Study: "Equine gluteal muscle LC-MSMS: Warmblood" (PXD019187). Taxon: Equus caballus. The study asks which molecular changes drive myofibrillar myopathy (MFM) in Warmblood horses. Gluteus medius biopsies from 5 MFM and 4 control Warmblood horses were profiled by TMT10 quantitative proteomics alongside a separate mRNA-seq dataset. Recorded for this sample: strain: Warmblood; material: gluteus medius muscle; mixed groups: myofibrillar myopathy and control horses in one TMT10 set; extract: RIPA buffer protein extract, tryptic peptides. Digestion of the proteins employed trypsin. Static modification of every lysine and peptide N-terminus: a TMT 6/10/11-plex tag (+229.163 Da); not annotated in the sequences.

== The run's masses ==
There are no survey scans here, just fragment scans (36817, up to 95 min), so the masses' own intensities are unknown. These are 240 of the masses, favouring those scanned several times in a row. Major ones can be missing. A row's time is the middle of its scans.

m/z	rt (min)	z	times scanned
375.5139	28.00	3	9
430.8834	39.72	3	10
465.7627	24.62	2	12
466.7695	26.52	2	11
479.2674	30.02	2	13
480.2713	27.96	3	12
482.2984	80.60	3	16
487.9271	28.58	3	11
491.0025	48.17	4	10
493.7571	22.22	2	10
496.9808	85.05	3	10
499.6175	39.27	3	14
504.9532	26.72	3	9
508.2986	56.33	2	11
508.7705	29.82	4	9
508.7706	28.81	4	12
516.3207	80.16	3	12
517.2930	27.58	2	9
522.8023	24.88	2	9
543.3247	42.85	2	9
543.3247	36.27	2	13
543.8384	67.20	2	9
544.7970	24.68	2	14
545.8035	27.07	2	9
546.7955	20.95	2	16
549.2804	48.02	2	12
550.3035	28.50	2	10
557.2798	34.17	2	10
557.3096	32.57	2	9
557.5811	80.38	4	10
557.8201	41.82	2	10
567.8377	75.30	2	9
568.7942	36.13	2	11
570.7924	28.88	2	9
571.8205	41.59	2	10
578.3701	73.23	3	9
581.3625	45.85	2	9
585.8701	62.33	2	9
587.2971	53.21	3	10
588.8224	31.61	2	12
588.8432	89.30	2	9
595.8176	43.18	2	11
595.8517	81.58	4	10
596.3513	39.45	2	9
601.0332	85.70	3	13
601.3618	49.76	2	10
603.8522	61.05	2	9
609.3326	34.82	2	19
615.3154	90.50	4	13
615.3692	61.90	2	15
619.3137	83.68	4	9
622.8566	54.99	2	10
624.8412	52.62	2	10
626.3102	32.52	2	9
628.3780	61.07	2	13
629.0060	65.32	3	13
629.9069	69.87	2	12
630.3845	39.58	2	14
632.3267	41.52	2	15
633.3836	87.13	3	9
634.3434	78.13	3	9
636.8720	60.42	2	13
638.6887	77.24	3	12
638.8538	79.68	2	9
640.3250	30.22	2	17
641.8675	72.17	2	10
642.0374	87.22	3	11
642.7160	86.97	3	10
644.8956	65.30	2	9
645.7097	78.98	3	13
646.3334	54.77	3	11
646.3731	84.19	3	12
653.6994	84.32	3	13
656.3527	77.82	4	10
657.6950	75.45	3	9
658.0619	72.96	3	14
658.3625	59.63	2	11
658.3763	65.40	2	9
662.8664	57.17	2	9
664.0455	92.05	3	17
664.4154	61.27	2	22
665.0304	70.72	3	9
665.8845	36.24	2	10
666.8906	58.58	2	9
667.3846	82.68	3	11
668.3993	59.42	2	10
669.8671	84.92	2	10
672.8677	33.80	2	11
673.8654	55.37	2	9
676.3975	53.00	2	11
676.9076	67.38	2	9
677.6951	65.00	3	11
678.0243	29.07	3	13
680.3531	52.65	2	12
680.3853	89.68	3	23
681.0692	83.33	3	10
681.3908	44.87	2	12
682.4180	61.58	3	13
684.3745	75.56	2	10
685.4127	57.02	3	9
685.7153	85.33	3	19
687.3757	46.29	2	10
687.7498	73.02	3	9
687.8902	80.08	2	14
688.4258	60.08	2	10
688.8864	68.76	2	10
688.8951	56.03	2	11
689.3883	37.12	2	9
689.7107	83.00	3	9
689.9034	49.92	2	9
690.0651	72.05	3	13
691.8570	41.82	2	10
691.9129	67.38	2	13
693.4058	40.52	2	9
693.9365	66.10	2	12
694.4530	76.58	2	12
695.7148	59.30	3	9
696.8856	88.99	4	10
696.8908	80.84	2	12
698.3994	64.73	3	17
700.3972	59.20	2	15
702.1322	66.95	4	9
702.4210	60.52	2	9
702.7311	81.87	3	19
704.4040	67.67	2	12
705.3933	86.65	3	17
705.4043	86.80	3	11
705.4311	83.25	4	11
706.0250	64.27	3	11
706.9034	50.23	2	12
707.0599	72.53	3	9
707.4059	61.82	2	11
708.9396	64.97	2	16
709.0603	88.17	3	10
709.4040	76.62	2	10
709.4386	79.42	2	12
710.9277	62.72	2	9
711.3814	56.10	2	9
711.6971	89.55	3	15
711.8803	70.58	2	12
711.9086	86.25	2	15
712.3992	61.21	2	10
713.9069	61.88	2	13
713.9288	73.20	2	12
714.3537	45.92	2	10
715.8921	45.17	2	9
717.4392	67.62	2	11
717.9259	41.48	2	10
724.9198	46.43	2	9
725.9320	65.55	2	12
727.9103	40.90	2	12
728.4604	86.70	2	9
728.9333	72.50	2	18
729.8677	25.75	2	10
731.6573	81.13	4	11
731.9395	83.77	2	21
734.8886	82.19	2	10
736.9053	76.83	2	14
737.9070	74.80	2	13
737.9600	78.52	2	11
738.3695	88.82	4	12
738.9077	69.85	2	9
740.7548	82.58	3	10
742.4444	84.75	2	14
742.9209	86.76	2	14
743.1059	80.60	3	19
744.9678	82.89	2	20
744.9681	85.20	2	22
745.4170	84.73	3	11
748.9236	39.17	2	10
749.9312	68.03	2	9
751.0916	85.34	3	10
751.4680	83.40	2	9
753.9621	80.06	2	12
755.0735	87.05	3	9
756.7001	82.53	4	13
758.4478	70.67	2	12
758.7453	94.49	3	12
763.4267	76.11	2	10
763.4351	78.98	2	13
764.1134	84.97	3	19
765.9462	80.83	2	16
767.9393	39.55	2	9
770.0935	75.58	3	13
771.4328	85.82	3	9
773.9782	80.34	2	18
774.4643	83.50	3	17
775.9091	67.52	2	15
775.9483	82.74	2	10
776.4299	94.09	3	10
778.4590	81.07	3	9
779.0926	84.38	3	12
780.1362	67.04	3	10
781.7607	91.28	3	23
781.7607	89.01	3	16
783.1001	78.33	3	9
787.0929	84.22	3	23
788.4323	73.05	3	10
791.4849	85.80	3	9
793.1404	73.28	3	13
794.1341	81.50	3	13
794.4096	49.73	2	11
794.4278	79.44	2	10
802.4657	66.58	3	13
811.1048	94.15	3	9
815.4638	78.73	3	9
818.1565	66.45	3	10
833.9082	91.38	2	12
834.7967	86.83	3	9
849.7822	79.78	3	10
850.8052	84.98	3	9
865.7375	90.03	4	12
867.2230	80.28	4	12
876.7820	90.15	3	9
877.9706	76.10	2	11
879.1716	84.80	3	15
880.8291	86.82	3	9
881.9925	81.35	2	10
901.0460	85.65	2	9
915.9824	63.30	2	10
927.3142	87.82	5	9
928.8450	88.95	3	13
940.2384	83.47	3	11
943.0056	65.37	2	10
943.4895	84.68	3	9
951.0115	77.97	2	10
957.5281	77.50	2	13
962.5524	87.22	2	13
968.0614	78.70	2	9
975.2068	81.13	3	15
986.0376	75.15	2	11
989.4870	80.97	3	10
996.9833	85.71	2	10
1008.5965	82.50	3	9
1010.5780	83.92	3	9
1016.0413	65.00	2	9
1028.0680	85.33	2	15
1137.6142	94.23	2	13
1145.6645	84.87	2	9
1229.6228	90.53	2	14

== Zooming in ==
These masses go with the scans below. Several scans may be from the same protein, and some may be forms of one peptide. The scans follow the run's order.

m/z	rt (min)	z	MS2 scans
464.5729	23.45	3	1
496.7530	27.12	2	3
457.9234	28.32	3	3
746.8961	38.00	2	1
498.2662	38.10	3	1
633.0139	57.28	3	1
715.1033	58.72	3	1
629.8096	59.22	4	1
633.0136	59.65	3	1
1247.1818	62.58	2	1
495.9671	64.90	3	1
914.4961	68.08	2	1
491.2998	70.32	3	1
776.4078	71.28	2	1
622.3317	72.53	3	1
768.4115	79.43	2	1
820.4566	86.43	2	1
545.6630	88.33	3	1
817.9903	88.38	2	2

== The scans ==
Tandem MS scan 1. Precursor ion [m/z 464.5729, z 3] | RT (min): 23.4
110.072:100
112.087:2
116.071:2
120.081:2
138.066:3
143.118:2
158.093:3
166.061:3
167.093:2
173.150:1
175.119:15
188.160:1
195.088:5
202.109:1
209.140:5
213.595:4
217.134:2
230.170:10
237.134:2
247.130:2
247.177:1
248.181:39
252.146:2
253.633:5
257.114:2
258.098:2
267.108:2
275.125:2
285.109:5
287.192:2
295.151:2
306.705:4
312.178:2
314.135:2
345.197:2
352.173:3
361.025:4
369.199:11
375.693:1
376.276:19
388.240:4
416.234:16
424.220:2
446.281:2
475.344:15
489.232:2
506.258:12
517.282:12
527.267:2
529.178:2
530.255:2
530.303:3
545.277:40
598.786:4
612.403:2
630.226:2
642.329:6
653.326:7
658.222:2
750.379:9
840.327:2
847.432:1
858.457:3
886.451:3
Ion assignments:
m/z 110.07: imm. H
m/z 112.09: imm. R-NH3
m/z 120.08: imm. F
m/z 158.09: y1-NH3
m/z 167.09: HG-CO internal
m/z 175.12: y1
m/z 195.09: HG internal
m/z 230.17: whole tag
m/z 253.63: y4++
m/z 287.19: b1
m/z 295.15: y2-NH3
m/z 312.18: y2
m/z 352.17: y3-NH3
m/z 369.20: y3
m/z 375.69: y6++
m/z 388.24: a2
m/z 416.23: b2
m/z 424.22: y7++
m/z 489.23: y4-NH3
m/z 506.26: y4
m/z 517.28: a3
m/z 527.27: b3-H2O
m/z 545.28: b3
m/z 642.33: b4
m/z 653.33: y5
m/z 750.38: y6
m/z 847.43: y7
m/z 858.46: a6
m/z 886.45: b6
Best match: GEEPPFHGHR [99%]
Protein: Haloacid dehalogenase-like hydrolase domain-containing 5 (HDHD5, A0A5F5PVW1)

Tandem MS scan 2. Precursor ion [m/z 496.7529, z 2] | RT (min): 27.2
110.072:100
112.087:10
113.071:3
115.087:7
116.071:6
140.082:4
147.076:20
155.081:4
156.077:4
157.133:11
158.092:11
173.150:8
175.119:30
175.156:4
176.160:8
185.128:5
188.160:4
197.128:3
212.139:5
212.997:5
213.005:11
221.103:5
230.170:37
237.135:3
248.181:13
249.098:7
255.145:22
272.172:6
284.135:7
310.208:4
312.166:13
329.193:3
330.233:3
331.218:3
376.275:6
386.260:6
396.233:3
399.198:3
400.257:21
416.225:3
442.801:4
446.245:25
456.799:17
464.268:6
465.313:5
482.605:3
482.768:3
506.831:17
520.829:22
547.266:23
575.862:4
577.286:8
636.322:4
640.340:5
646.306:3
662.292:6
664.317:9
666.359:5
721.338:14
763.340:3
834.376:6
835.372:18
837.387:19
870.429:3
Ion assignments:
m/z 112.09: imm. R-NH3
m/z 158.09: y1-NH3
m/z 175.12: y1
m/z 230.17: whole tag
m/z 255.15: y2-NH3
m/z 272.17: y2
m/z 312.17: y3-NH3
m/z 329.19: y3
m/z 331.22: b1
m/z 399.20: y4-NH3
m/z 416.23: y4
m/z 446.25: b2
m/z 547.27: y5
m/z 577.29: b3
m/z 636.32: a4
m/z 646.31: b4-H2O
m/z 662.29: y6
m/z 664.32: b4
m/z 721.34: b5
Best match: TDMSGPR [99%]
Protein: Carbonyl reductase (NADPH) (LOC100061787, A0A3Q2IFZ6)

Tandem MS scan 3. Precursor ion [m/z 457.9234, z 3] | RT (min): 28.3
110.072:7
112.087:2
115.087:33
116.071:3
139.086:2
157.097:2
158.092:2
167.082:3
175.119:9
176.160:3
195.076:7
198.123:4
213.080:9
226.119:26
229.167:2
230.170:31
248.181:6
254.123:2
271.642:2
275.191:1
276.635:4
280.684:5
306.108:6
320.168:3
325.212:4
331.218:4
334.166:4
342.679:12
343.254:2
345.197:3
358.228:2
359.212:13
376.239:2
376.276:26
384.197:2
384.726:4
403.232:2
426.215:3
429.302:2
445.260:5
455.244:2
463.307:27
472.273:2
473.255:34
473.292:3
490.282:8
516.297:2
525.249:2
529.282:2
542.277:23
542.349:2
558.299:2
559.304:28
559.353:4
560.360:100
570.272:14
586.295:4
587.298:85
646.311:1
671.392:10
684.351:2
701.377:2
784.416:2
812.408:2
Ion assignments:
m/z 198.12: PQ-CO internal
m/z 226.12: PQ internal
m/z 230.17: whole tag
m/z 280.68: y3++
m/z 331.22: a1
m/z 359.21: b1
m/z 376.28: y1
m/z 384.73: y5-NH3++
m/z 445.26: a2
m/z 455.24: b2-H2O
m/z 463.31: y2
m/z 473.26: b2
m/z 542.35: y3-H2O
m/z 559.30: a3
m/z 560.36: y3
m/z 570.27: b3-NH3
m/z 587.30: b3
m/z 671.39: y4-NH3
m/z 684.35: b4
m/z 784.42: a5
m/z 812.41: b5
Best match: ENNPQPSK [99%]
Protein: Prenylcysteine oxidase 1 (PCYOX1, F6TMF6)

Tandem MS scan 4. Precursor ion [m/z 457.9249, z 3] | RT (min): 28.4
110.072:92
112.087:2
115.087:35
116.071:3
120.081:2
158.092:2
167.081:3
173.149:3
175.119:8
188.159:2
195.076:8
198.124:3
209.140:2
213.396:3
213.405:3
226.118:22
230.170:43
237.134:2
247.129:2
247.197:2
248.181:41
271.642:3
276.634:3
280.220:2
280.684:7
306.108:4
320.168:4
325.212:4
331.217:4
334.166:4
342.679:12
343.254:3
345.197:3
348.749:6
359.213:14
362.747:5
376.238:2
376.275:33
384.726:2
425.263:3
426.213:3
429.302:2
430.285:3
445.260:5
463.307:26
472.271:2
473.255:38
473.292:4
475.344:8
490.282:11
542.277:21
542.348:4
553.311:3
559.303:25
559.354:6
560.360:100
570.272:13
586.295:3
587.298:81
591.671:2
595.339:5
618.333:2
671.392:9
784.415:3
Same precursor as scan 3 and at about the same time. Shared peaks include scan 3's b1, b2, b3, y1, y2, y3 and y3++.
Ion assignments:
m/z 198.12: PQ-CO internal
m/z 226.12: PQ internal
m/z 230.17: whole tag
m/z 280.68: y3++
m/z 331.22: a1
m/z 359.21: b1
m/z 376.28: y1
m/z 384.73: y5-NH3++
m/z 445.26: a2
m/z 463.31: y2
m/z 473.26: b2
m/z 542.35: y3-H2O
m/z 559.30: a3
m/z 560.36: y3
m/z 570.27: b3-NH3
m/z 587.30: b3
m/z 671.39: y4-NH3
Best match: ENNPQPSK [99%]
Protein: Prenylcysteine oxidase 1 (PCYOX1, F6TMF6)

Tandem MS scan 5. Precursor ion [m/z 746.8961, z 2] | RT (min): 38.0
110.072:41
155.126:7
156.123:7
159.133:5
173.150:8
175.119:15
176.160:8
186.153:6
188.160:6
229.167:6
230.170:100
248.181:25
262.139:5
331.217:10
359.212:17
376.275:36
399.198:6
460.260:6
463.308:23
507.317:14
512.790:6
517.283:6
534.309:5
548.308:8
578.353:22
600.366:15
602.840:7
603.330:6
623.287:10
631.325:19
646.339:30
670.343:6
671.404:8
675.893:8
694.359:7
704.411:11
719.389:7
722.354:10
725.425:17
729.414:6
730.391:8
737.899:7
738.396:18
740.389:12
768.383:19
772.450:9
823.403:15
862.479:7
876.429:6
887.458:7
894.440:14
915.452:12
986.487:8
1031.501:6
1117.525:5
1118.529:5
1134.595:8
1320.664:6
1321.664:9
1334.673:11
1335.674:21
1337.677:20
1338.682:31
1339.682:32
Ion assignments:
m/z 110.07: imm. H
m/z 230.17: whole tag
m/z 331.22: a1
m/z 359.21: b1
m/z 376.28: y1
m/z 460.26: b2
m/z 507.32: y2
m/z 517.28: b3
m/z 578.35: y3
m/z 603.33: a4
m/z 631.33: b4
m/z 725.43: y4
m/z 737.90: precursor-H2O++
m/z 740.39: a5
m/z 768.38: b5
m/z 862.48: y5
m/z 887.46: a6
m/z 915.45: b6
m/z 986.49: b7
m/z 1117.53: b8
m/z 1118.53: b8 M+1
m/z 1134.60: y8
Best match: ETGNHFAMK [99%]
Protein: cAMP-dependent protein kinase catalytic subunit alpha (PRKACA, A0A3Q2IEW5)

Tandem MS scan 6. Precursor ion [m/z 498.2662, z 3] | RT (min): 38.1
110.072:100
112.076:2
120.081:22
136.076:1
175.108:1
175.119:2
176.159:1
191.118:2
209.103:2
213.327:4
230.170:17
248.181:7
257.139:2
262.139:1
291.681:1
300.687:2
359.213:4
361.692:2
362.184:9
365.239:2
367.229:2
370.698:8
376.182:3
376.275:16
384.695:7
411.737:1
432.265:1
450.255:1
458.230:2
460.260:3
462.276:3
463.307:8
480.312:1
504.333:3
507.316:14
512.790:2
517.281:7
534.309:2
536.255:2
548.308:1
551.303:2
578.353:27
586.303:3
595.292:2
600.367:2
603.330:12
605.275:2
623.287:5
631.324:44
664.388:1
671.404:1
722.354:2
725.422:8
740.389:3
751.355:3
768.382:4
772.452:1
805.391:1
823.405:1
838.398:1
Same neutral mass as scan 5, at another charge and at about the same time. Recurring here: that scan's b2, b3, b4, b5, y1, y2, y3 and y4.
Ion assignments:
m/z 110.07: imm. H
m/z 120.08: imm. F
m/z 230.17: whole tag
m/z 359.21: b1
m/z 376.18: b5-NH3++
m/z 376.28: y1
m/z 384.70: b5++
m/z 432.27: a2
m/z 458.23: b6++
m/z 460.26: b2
m/z 507.32: y2
m/z 517.28: b3
m/z 578.35: y3
m/z 603.33: a4
m/z 631.32: b4
m/z 725.42: y4
m/z 740.39: a5
m/z 751.36: b5-NH3
m/z 768.38: b5
Best match: ETGNHFAMK [99%]
Protein: cAMP-dependent protein kinase catalytic subunit alpha (PRKACA, A0A3Q2IEW5)

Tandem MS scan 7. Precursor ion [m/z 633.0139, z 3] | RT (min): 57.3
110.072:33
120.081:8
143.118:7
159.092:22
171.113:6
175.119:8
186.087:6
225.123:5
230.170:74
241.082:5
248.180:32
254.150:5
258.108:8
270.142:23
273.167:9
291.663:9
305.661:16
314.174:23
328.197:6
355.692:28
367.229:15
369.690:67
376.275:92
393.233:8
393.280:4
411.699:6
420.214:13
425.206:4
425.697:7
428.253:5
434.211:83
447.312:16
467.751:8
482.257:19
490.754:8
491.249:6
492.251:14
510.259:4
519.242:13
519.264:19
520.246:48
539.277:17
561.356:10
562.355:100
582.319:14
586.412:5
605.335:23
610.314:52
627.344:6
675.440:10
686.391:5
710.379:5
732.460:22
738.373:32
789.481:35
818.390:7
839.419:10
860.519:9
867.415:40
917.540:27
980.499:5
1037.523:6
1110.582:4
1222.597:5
Ion assignments:
m/z 110.07: imm. H
m/z 143.12: LG-CO internal
m/z 159.09: imm. W
m/z 171.11: LG internal
m/z 186.09: GAG internal
m/z 230.17: whole tag
m/z 258.11: QE internal
m/z 270.14: b3++
m/z 273.17: y2-NH3++
m/z 305.66: b4++
m/z 367.23: b1
m/z 369.69: b5++
m/z 376.28: y1
m/z 425.21: b6-H2O++
m/z 425.70: b6-NH3++
m/z 434.21: b6++
m/z 482.26: b2
m/z 490.75: b7++
m/z 491.25: b7++ M+1
m/z 510.26: b8-H2O++
m/z 519.26: b8++
m/z 539.28: b3
m/z 562.36: y2
m/z 582.32: a4
m/z 610.31: b4
m/z 627.34: precursor-NH3+++
m/z 675.44: y3
m/z 710.38: a5
m/z 732.46: y4
m/z 738.37: b5
m/z 789.48: y5
m/z 839.42: a6
m/z 860.52: y6
m/z 867.42: b6
m/z 917.54: y7
m/z 980.50: b7
m/z 1037.52: b8
m/z 1222.60: b11
Best match: HDGAQELGAGGLWK [99%]
Protein: Haloacid dehalogenase-like hydrolase domain-containing 5 (HDHD5, A0A5F5PVW1)

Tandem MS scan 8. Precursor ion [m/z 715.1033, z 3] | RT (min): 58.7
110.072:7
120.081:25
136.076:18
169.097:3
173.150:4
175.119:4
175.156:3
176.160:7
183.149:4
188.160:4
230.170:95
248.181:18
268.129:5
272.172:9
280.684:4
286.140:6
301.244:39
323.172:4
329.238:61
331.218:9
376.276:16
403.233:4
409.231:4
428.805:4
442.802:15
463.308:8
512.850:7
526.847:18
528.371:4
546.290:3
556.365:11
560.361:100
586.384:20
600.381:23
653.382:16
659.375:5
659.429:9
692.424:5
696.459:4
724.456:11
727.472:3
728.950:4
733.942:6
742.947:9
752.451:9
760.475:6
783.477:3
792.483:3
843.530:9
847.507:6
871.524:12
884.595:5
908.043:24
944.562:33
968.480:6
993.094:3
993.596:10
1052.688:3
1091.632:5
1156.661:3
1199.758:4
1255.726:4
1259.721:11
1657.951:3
Ion assignments:
m/z 120.08: imm. F
m/z 169.10: PA internal
m/z 230.17: whole tag
m/z 268.13: PST-H2O internal
m/z 272.17: y3-NH3++
m/z 280.68: y3++
m/z 286.14: PST internal
m/z 301.24: a1
m/z 329.24: b1
m/z 376.28: y1
m/z 442.80: b4++
m/z 463.31: y2
m/z 526.85: b6++
m/z 556.37: PTK internal
m/z 560.36: y3
m/z 600.38: b7++
m/z 659.43: y4
m/z 692.42: b9++
m/z 724.46: PTKPA internal
m/z 733.94: b10-H2O++
m/z 742.95: b10++
m/z 760.48: y5
m/z 783.48: b11-H2O++
m/z 792.48: b11++
m/z 847.51: y6
m/z 871.52: PTKPAF internal
m/z 884.60: b4
m/z 908.04: y13++
m/z 944.56: y7
m/z 1052.69: b6
m/z 1091.63: y8
m/z 1199.76: b7
m/z 1259.72: y10
Best match: VPTKPAFPSTVPSK [99%]
Protein: Mitochondrial antiviral-signaling protein (MAVS, A0A3Q2ICL5)

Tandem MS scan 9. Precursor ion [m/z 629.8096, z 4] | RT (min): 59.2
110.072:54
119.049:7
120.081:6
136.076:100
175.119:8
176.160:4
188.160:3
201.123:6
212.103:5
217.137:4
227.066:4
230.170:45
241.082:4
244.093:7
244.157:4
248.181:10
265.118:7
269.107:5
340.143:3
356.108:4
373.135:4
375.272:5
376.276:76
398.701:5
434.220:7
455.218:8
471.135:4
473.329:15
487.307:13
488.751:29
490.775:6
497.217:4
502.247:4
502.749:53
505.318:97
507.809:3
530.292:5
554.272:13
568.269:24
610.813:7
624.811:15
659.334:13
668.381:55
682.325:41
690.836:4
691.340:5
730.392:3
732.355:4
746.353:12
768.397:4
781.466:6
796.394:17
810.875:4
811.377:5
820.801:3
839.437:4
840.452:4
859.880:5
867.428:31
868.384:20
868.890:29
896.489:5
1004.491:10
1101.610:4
Ion assignments:
m/z 110.07: imm. H
m/z 136.08: imm. Y
m/z 230.17: whole tag
m/z 244.09: NE internal
m/z 244.16: y2-H2O++
m/z 269.11: HM internal
m/z 340.14: AHM internal
m/z 373.14: DQE internal
m/z 376.28: y1
m/z 398.70: b4++
m/z 434.22: b5++
m/z 455.22: b9+++
m/z 487.31: y2-H2O
m/z 497.22: HMID internal
m/z 502.75: b6++
m/z 505.32: y2
m/z 530.29: b2
m/z 568.27: b7++
m/z 624.81: b8++
m/z 659.33: b3
m/z 668.38: y3
m/z 682.33: b9++
m/z 746.35: b10++
m/z 768.40: a4
m/z 781.47: y4
m/z 796.39: b4
m/z 810.88: b11++
m/z 811.38: b11++ M+1
m/z 839.44: a5
m/z 840.45: a5 M+1
m/z 859.88: b12-NH3++
m/z 867.43: b5
m/z 868.38: b12++
m/z 868.89: b12++ M+1
m/z 896.49: y5
m/z 1004.49: b6
Best match: WNEHAHMIDQEDLYEK [99%]
Protein: Prenylcysteine oxidase 1 (PCYOX1, F6TMF6)

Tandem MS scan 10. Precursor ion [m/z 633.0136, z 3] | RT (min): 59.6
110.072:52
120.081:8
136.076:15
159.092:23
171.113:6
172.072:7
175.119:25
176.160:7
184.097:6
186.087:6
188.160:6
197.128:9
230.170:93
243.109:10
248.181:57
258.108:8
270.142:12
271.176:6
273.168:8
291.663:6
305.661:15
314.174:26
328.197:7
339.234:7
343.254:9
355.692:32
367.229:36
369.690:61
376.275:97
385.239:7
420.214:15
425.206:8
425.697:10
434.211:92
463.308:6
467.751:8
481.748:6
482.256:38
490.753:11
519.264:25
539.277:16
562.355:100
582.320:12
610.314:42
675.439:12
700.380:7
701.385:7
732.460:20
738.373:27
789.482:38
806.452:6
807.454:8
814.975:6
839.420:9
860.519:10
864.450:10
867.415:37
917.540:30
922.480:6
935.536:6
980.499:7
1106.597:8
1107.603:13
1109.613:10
Same precursor as scan 7, but 2 min later. Recurring here: scan 7's b8++, y1, y2, y3, y4, y5, y6 and y7.
Ion assignments:
m/z 110.07: imm. H
m/z 159.09: imm. W
m/z 171.11: LG internal
m/z 186.09: GAG internal
m/z 230.17: whole tag
m/z 243.11: GAGG internal
m/z 258.11: QE internal
m/z 270.14: b3++
m/z 273.17: y2-NH3++
m/z 305.66: b4++
m/z 339.23: a1
m/z 367.23: b1
m/z 369.69: b5++
m/z 376.28: y1
m/z 425.21: b6-H2O++
m/z 425.70: b6-NH3++
m/z 434.21: b6++
m/z 481.75: b7-H2O++
m/z 482.26: b2
m/z 490.75: b7++
m/z 519.26: b8++
m/z 539.28: b3
m/z 562.36: y2
m/z 582.32: a4
m/z 610.31: b4
m/z 675.44: y3
m/z 732.46: y4
m/z 738.37: b5
m/z 789.48: y5
m/z 839.42: a6
m/z 860.52: y6
m/z 867.42: b6
m/z 917.54: y7
m/z 980.50: b7
Best match: HDGAQELGAGGLWK [99%]
Protein: Haloacid dehalogenase-like hydrolase domain-containing 5 (HDHD5, A0A5F5PVW1)

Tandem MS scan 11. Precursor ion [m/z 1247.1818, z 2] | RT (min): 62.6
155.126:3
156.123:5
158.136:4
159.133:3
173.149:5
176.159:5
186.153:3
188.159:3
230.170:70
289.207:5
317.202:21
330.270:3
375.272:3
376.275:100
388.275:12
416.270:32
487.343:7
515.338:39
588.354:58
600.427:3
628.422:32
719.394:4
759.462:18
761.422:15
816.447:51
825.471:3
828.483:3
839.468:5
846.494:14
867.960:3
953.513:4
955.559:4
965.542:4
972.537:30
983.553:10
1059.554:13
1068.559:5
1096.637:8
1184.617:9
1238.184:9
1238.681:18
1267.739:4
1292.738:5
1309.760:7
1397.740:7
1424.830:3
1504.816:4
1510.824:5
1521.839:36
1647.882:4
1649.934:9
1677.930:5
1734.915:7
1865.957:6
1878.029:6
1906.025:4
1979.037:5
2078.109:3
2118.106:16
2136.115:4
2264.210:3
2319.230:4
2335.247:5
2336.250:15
Ion assignments:
m/z 230.17: whole tag
m/z 289.21: a1
m/z 317.20: b1
m/z 376.28: y1
m/z 388.28: a2
m/z 416.27: b2
m/z 487.34: a3
m/z 515.34: b3
m/z 588.35: y3
m/z 600.43: a4
m/z 628.42: b4
m/z 719.39: y4
m/z 759.46: b5
m/z 761.42: b12++
m/z 816.45: y5
m/z 828.48: b6-H2O
m/z 839.47: b14++
m/z 846.49: b6
m/z 867.96: y14++
m/z 953.51: b16++
m/z 955.56: a7
m/z 965.54: b7-H2O
m/z 972.54: y7
m/z 983.55: b7
m/z 1059.55: b18++
m/z 1096.64: b8
m/z 1184.62: y9
m/z 1238.18: precursor-H2O++
m/z 1238.68: precursor-NH3++
m/z 1292.74: b10-NH3
m/z 1309.76: b10
m/z 1397.74: y11
m/z 1504.82: b12-NH3
m/z 1510.82: y12
m/z 1521.84: b12
m/z 1647.88: y13
m/z 1649.93: a14
m/z 1677.93: b14
m/z 1734.92: y14
m/z 1865.96: y15
m/z 1878.03: a16
m/z 1906.03: b16
m/z 1979.04: y16
m/z 2078.11: y17
m/z 2118.11: b18
Best match: SVVLMSHLGRPDGVPMPDK [60%] / SVVLMSHLGRPDVGPMPDK [40%]
Another sequence also explains some of the peaks.
Protein: a variant or close relative of Phosphoglycerate kinase 1 (PGK1, P00559), if the peptide is right

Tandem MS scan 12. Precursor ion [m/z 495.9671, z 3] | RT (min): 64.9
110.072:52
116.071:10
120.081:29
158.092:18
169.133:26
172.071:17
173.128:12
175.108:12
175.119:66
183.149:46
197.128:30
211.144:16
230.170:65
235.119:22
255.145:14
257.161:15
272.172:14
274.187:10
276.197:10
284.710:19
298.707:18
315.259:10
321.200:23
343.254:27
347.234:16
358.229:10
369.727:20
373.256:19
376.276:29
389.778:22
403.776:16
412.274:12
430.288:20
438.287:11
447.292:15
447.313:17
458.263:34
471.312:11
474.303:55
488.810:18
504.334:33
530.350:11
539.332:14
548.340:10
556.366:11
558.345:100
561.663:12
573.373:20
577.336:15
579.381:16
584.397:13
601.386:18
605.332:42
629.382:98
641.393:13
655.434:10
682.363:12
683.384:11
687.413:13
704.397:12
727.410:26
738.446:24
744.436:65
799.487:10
Ion assignments:
m/z 158.09: y1-NH3
m/z 175.12: y1
m/z 230.17: whole tag
m/z 257.16: y2-NH3
m/z 274.19: y2
m/z 315.26: a1
m/z 343.25: b1
m/z 373.26: y3
m/z 412.27: b2-H2O
m/z 430.29: b2
m/z 474.30: y4
m/z 530.35: a3
m/z 558.35: b3
m/z 573.37: y5
m/z 601.39: a4
m/z 629.38: b4
m/z 687.41: y6
m/z 727.41: y7-NH3
m/z 744.44: y7
m/z 799.49: b6
Best match: LSQALGNVTVVR [99%]
Protein: ATP-dependent (S)-NAD(P)H-hydrate dehydratase (NAXD, A0A9L0TIJ1)

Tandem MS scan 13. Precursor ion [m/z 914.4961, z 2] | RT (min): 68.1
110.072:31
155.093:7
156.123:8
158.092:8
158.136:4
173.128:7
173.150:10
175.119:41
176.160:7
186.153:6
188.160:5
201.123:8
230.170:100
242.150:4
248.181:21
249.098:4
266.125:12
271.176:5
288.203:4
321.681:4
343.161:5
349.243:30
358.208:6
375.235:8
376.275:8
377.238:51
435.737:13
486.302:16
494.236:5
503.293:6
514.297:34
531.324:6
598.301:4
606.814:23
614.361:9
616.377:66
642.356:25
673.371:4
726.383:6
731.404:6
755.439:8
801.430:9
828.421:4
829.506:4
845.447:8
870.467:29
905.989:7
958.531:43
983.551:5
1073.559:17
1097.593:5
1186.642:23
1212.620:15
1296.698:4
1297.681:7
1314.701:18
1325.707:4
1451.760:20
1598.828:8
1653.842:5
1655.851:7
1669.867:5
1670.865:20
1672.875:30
Ion assignments:
m/z 110.07: imm. H
m/z 158.09: y1-NH3
m/z 173.13: SI-CO internal
m/z 175.12: y1
m/z 201.12: SI internal
m/z 230.17: whole tag
m/z 242.15: QL internal
m/z 266.13: HQ internal
m/z 271.18: y2-NH3
m/z 288.20: y2
m/z 343.16: DIN internal
m/z 349.24: a1
m/z 358.21: y3-NH3
m/z 375.24: y3
m/z 377.24: b1
m/z 486.30: a2
m/z 494.24: HQLD internal
m/z 503.29: y4
m/z 514.30: b2
m/z 598.30: b8-NH3++
m/z 606.81: b8++
m/z 614.36: a3
m/z 616.38: y5
m/z 642.36: b3
m/z 726.38: y12++
m/z 731.40: y6
m/z 755.44: b4
m/z 828.42: y7-NH3
m/z 845.45: y7
m/z 870.47: b5
m/z 905.99: precursor-NH3++
m/z 958.53: y8
m/z 983.55: b6
m/z 1073.56: y9
m/z 1097.59: b7
m/z 1186.64: y10
m/z 1212.62: b8
m/z 1296.70: y11-H2O
m/z 1297.68: y11-NH3
m/z 1314.70: y11
m/z 1325.71: b9
m/z 1451.76: y12
Best match: FHQLDINDLQSIR [99%]
Protein: Carbonyl reductase (NADPH) (LOC100061787, A0A3Q2IFZ6)

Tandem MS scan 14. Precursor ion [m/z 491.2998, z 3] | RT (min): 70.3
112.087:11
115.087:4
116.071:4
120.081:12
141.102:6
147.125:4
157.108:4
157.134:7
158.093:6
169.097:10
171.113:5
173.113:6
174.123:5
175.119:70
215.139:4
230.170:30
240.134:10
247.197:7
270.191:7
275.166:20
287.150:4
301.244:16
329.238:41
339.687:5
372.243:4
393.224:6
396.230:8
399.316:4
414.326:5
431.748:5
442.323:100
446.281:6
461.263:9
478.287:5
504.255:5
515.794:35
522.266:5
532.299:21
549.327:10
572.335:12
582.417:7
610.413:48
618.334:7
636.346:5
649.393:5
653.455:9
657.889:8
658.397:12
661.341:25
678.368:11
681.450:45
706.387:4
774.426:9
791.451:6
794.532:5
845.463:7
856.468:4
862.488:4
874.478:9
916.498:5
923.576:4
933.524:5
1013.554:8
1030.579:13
Ion assignments:
m/z 112.09: imm. R-NH3
m/z 120.08: imm. F
m/z 141.10: PA-CO internal
m/z 157.11: y1-H2O
m/z 158.09: y1-NH3
m/z 169.10: PA internal
m/z 175.12: y1
m/z 230.17: whole tag
m/z 240.13: PAA internal
m/z 275.17: y4++
m/z 301.24: a1
m/z 329.24: b1
m/z 339.69: y5++
m/z 396.23: y6++
m/z 414.33: a2
m/z 431.75: y7++
m/z 442.32: b2
m/z 461.26: y3-NH3
m/z 478.29: y3
m/z 504.26: EAFR internal
m/z 515.79: y9++
m/z 532.30: y4-NH3
m/z 549.33: y4
m/z 572.34: y10++
m/z 582.42: a4
m/z 610.41: b4
m/z 649.39: b10++
m/z 653.46: a5
m/z 661.34: y5-NH3
m/z 678.37: y5
m/z 681.45: b5
m/z 774.43: y6-NH3
m/z 791.45: y6
m/z 794.53: b6
m/z 845.46: y7-NH3
m/z 862.49: y7
m/z 916.50: y8-NH3
m/z 923.58: b7
m/z 933.52: y8
m/z 1013.55: y9-NH3
m/z 1030.58: y9
Best match: VIPAALEAFRR [99%]
Protein: Haloacid dehalogenase-like hydrolase domain-containing 5 (HDHD5, A0A5F5PVW1)

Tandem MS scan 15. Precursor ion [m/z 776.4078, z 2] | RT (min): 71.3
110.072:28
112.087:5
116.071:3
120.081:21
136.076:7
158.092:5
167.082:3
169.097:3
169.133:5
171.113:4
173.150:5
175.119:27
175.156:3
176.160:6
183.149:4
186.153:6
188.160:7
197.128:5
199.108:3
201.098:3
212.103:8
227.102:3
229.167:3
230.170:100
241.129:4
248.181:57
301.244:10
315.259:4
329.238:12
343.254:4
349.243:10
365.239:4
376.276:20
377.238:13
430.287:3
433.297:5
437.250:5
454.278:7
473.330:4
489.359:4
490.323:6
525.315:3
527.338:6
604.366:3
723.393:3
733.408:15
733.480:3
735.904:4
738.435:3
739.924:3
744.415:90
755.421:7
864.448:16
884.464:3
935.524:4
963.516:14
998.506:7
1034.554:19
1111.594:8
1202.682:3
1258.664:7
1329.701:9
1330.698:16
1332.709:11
Ion assignments:
m/z 112.09: imm. R-NH3
m/z 120.08: imm. F
m/z 158.09: y1-NH3
m/z 175.12: y1
m/z 230.17: whole tag
m/z 349.24: a1
m/z 377.24: b1
m/z 454.28: y4-CH4SO
m/z 490.32: b2
m/z 525.32: y5-CH4SO
m/z 604.37: b3
m/z 733.41: b4
m/z 744.42: precursor-CH4SO++
m/z 755.42: y7-CH4SO
m/z 864.45: b5
m/z 884.46: y8-CH4SO
m/z 935.52: a6
m/z 963.52: b6
m/z 998.51: y9-CH4SO
m/z 1034.55: b7
m/z 1111.59: y10-CH4SO
Best match: FLNEMVAPVM[Oxidation]R [99%]
Protein: Prenylcysteine oxidase 1 (PCYOX1, F6TMF6)

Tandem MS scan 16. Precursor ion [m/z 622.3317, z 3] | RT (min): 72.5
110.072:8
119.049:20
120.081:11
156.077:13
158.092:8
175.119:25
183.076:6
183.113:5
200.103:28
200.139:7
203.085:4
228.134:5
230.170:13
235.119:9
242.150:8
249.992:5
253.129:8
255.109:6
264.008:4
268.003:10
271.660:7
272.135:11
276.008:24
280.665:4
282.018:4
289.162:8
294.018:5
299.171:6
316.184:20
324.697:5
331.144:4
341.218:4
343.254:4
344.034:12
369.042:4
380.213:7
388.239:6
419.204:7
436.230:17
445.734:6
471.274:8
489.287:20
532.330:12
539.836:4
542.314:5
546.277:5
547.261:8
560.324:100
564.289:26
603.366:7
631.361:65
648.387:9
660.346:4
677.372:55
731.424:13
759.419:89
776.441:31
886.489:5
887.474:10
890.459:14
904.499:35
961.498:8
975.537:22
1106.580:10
Ion assignments:
m/z 120.08: imm. F
m/z 158.09: y1-NH3
m/z 175.12: y1
m/z 200.10: AQ internal
m/z 200.14: QV-CO internal
m/z 203.09: MA internal
m/z 228.13: QV internal
m/z 230.17: whole tag
m/z 242.15: LQ internal
m/z 272.14: y2-NH3
m/z 289.16: y2
m/z 299.17: AQV internal
m/z 331.14: AQM internal
m/z 341.22: QVL internal
m/z 380.21: y6-NH3++
m/z 388.24: b2
m/z 419.20: y3-NH3
m/z 436.23: y3
m/z 471.27: b3-H2O
m/z 489.29: b3
m/z 532.33: a4
m/z 542.31: b4-H2O
m/z 546.28: y4-H2O
m/z 547.26: y4-NH3
m/z 560.32: b4
m/z 564.29: y4
m/z 603.37: a5
m/z 631.36: b5
m/z 660.35: y5-NH3
m/z 677.37: y5
m/z 731.42: a6
m/z 759.42: b6
m/z 776.44: y6
m/z 887.47: y7-NH3
m/z 890.46: b7
m/z 904.50: y7
m/z 961.50: b8
m/z 975.54: y8
m/z 1106.58: y9
Best match: GTTAAQMAQVLQFNR [99%]
Protein: Serpin B10 (SERPINB10, A0A5F5PNC6)

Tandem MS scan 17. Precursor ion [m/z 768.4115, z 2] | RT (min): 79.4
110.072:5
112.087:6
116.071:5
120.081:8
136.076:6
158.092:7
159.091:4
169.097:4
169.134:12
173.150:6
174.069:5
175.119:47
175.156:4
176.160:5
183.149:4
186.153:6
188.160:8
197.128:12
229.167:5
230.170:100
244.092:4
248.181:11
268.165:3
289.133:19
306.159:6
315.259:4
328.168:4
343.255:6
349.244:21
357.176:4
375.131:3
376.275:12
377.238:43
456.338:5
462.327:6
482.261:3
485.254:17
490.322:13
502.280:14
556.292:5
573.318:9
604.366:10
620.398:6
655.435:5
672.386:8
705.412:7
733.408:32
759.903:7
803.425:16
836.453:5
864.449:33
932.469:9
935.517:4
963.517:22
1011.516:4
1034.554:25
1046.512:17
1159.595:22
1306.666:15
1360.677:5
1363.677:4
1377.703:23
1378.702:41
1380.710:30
Against scan 15, this peptide measures about 15.99 Da lighter. The peaks in common include scan 15's b1, b2, b3, b4, b5, b6, b7 and y1.
Ion assignments:
m/z 112.09: imm. R-NH3
m/z 120.08: imm. F
m/z 158.09: y1-NH3
m/z 169.10: AP internal
m/z 169.13: PV-CO internal
m/z 175.12: y1
m/z 197.13: PV internal
m/z 230.17: whole tag
m/z 244.09: NE internal
m/z 268.17: VAP internal
m/z 289.13: y2-NH3
m/z 306.16: y2
m/z 328.17: PVM internal
m/z 349.24: a1
m/z 357.18: LNE internal
m/z 375.13: NEM internal
m/z 377.24: b1
m/z 462.33: a2
m/z 485.25: y4-NH3
m/z 490.32: b2
m/z 502.28: y4
m/z 556.29: y5-NH3
m/z 573.32: y5
m/z 604.37: b3
m/z 672.39: y6
m/z 705.41: a4
m/z 733.41: b4
m/z 759.90: precursor-NH3++
m/z 803.43: y7
m/z 836.45: a5
m/z 864.45: b5
m/z 932.47: y8
m/z 935.52: a6
m/z 963.52: b6
m/z 1034.55: b7
m/z 1046.51: y9
m/z 1159.60: y10
Best match: FLNEMVAPVMR [99%]
Protein: Prenylcysteine oxidase 1 (PCYOX1, F6TMF6)

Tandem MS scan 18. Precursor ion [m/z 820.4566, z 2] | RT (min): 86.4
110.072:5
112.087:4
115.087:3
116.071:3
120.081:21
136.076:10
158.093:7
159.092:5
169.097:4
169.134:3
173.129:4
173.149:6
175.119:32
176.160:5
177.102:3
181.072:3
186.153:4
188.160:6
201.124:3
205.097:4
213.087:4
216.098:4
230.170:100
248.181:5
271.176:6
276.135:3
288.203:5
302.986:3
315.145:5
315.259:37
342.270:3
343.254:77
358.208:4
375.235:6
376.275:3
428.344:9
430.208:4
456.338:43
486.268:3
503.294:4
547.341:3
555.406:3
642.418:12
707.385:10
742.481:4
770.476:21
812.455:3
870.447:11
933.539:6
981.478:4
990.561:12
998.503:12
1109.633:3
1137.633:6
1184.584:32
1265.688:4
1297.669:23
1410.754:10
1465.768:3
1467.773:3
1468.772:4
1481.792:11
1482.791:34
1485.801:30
Ion assignments:
m/z 112.09: imm. R-NH3
m/z 120.08: imm. F
m/z 136.08: imm. Y
m/z 158.09: y1-NH3
m/z 159.09: imm. W
m/z 173.13: SL-CO internal
m/z 175.12: y1
m/z 177.10: GF-CO internal
m/z 201.12: SL internal
m/z 205.10: GF internal
m/z 216.10: QS internal
m/z 230.17: whole tag
m/z 271.18: y2-NH3
m/z 276.14: FQ internal
m/z 288.20: y2
m/z 315.15: WQ internal
m/z 315.26: a1
m/z 343.25: b1
m/z 358.21: y3-NH3
m/z 375.24: y3
m/z 428.34: a2
m/z 456.34: b2
m/z 486.27: y4-NH3
m/z 503.29: y4
m/z 642.42: b3
m/z 707.39: y6
m/z 742.48: a4
m/z 770.48: b4
m/z 870.45: y7
m/z 933.54: b5
m/z 981.48: y8-NH3
m/z 990.56: b6
m/z 998.50: y8
m/z 1109.63: a7
m/z 1137.63: b7
m/z 1184.58: y9
m/z 1265.69: b8
m/z 1297.67: y10
Best match: LIWQYGFQSLR [99%]
Protein: Prenylcysteine oxidase 1 (PCYOX1, F6TMF6)

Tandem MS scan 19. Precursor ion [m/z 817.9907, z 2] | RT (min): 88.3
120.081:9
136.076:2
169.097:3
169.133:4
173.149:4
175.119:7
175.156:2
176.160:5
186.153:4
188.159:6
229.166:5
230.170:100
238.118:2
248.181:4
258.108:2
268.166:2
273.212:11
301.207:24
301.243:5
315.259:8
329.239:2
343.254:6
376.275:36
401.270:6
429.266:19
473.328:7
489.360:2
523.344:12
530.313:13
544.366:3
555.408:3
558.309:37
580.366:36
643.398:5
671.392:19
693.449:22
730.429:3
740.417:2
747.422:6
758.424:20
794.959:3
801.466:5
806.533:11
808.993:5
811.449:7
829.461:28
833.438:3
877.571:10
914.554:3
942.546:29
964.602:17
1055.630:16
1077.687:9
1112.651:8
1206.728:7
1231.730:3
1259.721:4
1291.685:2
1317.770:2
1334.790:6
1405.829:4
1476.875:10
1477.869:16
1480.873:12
Ion assignments:
m/z 120.08: imm. F
m/z 230.17: whole tag
m/z 258.11: QE internal
m/z 273.21: a1
m/z 301.21: b1
m/z 376.28: y1
m/z 401.27: a2
m/z 429.27: b2
m/z 523.34: y2
m/z 530.31: a3
m/z 558.31: b3
m/z 580.37: y3
m/z 643.40: a4
m/z 671.39: b4
m/z 693.45: y4
m/z 730.43: a5
m/z 740.42: b5-H2O
m/z 758.42: b5
m/z 801.47: a6
m/z 806.53: y5
m/z 808.99: precursor-H2O++
m/z 811.45: b6-H2O
m/z 829.46: b6
m/z 877.57: y6
m/z 914.55: a7
m/z 942.55: b7
m/z 964.60: y7
m/z 1055.63: b8
m/z 1077.69: y8
m/z 1112.65: b9
m/z 1206.73: y9
m/z 1231.73: a10
m/z 1259.72: b10
m/z 1317.77: y10-NH3
m/z 1334.79: y10
Best match: AQELSALLGFK [99%]
Protein: Haloacid dehalogenase-like hydrolase domain-containing 5 (HDHD5, A0A5F5PVW1)

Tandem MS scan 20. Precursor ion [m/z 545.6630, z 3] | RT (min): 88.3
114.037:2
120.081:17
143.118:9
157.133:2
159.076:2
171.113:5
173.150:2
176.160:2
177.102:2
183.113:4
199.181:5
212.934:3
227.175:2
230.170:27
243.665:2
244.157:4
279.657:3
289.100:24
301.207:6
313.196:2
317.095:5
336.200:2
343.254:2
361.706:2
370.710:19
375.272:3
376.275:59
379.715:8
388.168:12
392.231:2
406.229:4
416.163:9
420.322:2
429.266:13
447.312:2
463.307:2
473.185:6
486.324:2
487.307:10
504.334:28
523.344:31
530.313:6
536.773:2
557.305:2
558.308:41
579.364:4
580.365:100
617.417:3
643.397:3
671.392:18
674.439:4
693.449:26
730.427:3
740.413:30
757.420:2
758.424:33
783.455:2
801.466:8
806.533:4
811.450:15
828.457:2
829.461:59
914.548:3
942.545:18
The same neutral mass as scan 19, at another charge and at about the same time. Recurring here: scan 19's b5, b6, b7, y1, y2, y3, y4 and y5.
Ion assignments:
m/z 120.08: imm. F
m/z 143.12: LG-CO internal
m/z 159.08: SA internal
m/z 171.11: LG internal
m/z 199.18: LL-CO internal
m/z 227.18: LL internal
m/z 230.17: whole tag
m/z 301.21: b1
m/z 376.28: y1
m/z 429.27: b2
m/z 523.34: y2
m/z 530.31: a3
m/z 558.31: b3
m/z 580.37: y3
m/z 643.40: a4
m/z 671.39: b4
m/z 693.45: y4
m/z 730.43: a5
m/z 740.41: b5-H2O
m/z 758.42: b5
m/z 801.47: a6
m/z 806.53: y5
m/z 811.45: b6-H2O
m/z 829.46: b6
m/z 914.55: a7
m/z 942.55: b7
Best match: AQELSALLGFK [99%]
Protein: Haloacid dehalogenase-like hydrolase domain-containing 5 (HDHD5, A0A5F5PVW1)

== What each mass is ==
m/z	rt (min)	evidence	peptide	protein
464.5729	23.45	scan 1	GEEPPFHGHR	HDHD5
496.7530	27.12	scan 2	TDMSGPR	Carbonyl reductase (NADPH) (A0A3Q2IFZ6)
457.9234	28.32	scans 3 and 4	ENNPQPSK	PCYOX1
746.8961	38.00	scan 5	ETGNHFAMK	PRKACA
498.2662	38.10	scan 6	ETGNHFAMK	PRKACA
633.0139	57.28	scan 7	HDGAQELGAGGLWK	HDHD5
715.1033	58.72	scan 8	VPTKPAFPSTVPSK	MAVS
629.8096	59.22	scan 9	WNEHAHMIDQEDLYEK	PCYOX1
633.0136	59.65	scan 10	HDGAQELGAGGLWK	HDHD5
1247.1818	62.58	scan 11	SVVLMSHLGRPDGVPMPDK (uncertain)	a variant or close relative of PGK1, if the peptide is right
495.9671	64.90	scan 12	LSQALGNVTVVR	NAXD
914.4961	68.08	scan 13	FHQLDINDLQSIR	Carbonyl reductase (NADPH) (A0A3Q2IFZ6)
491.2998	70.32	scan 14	VIPAALEAFRR	HDHD5
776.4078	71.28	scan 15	FLNEMVAPVM[Oxidation]R	PCYOX1
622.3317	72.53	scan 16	GTTAAQMAQVLQFNR	SERPINB10
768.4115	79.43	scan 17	FLNEMVAPVMR	PCYOX1
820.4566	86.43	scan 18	LIWQYGFQSLR	PCYOX1
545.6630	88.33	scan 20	AQELSALLGFK	HDHD5
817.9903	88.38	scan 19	AQELSALLGFK	HDHD5

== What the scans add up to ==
- Scans 1, 7, 10, 14, 19 and 20: 4 peptides of Haloacid dehalogenase-like hydrolase domain-containing 5 (HDHD5, A0A5F5PVW1). These scans cover residues 81-91, 118-128, 352-365 and 398-407 of its 440 residues.
- Scans 2 and 13: 2 peptides of Carbonyl reductase (NADPH) (LOC100061787, A0A3Q2IFZ6). These scans cover residues 59-71 and 233-239 of its 277 residues.
- Scans 3, 4, 9, 15, 17 and 18: 4 peptides of Prenylcysteine oxidase 1 (PCYOX1, F6TMF6). These scans cover residues 141-151, 212-222, 389-396 and 482-497 of its 502 residues.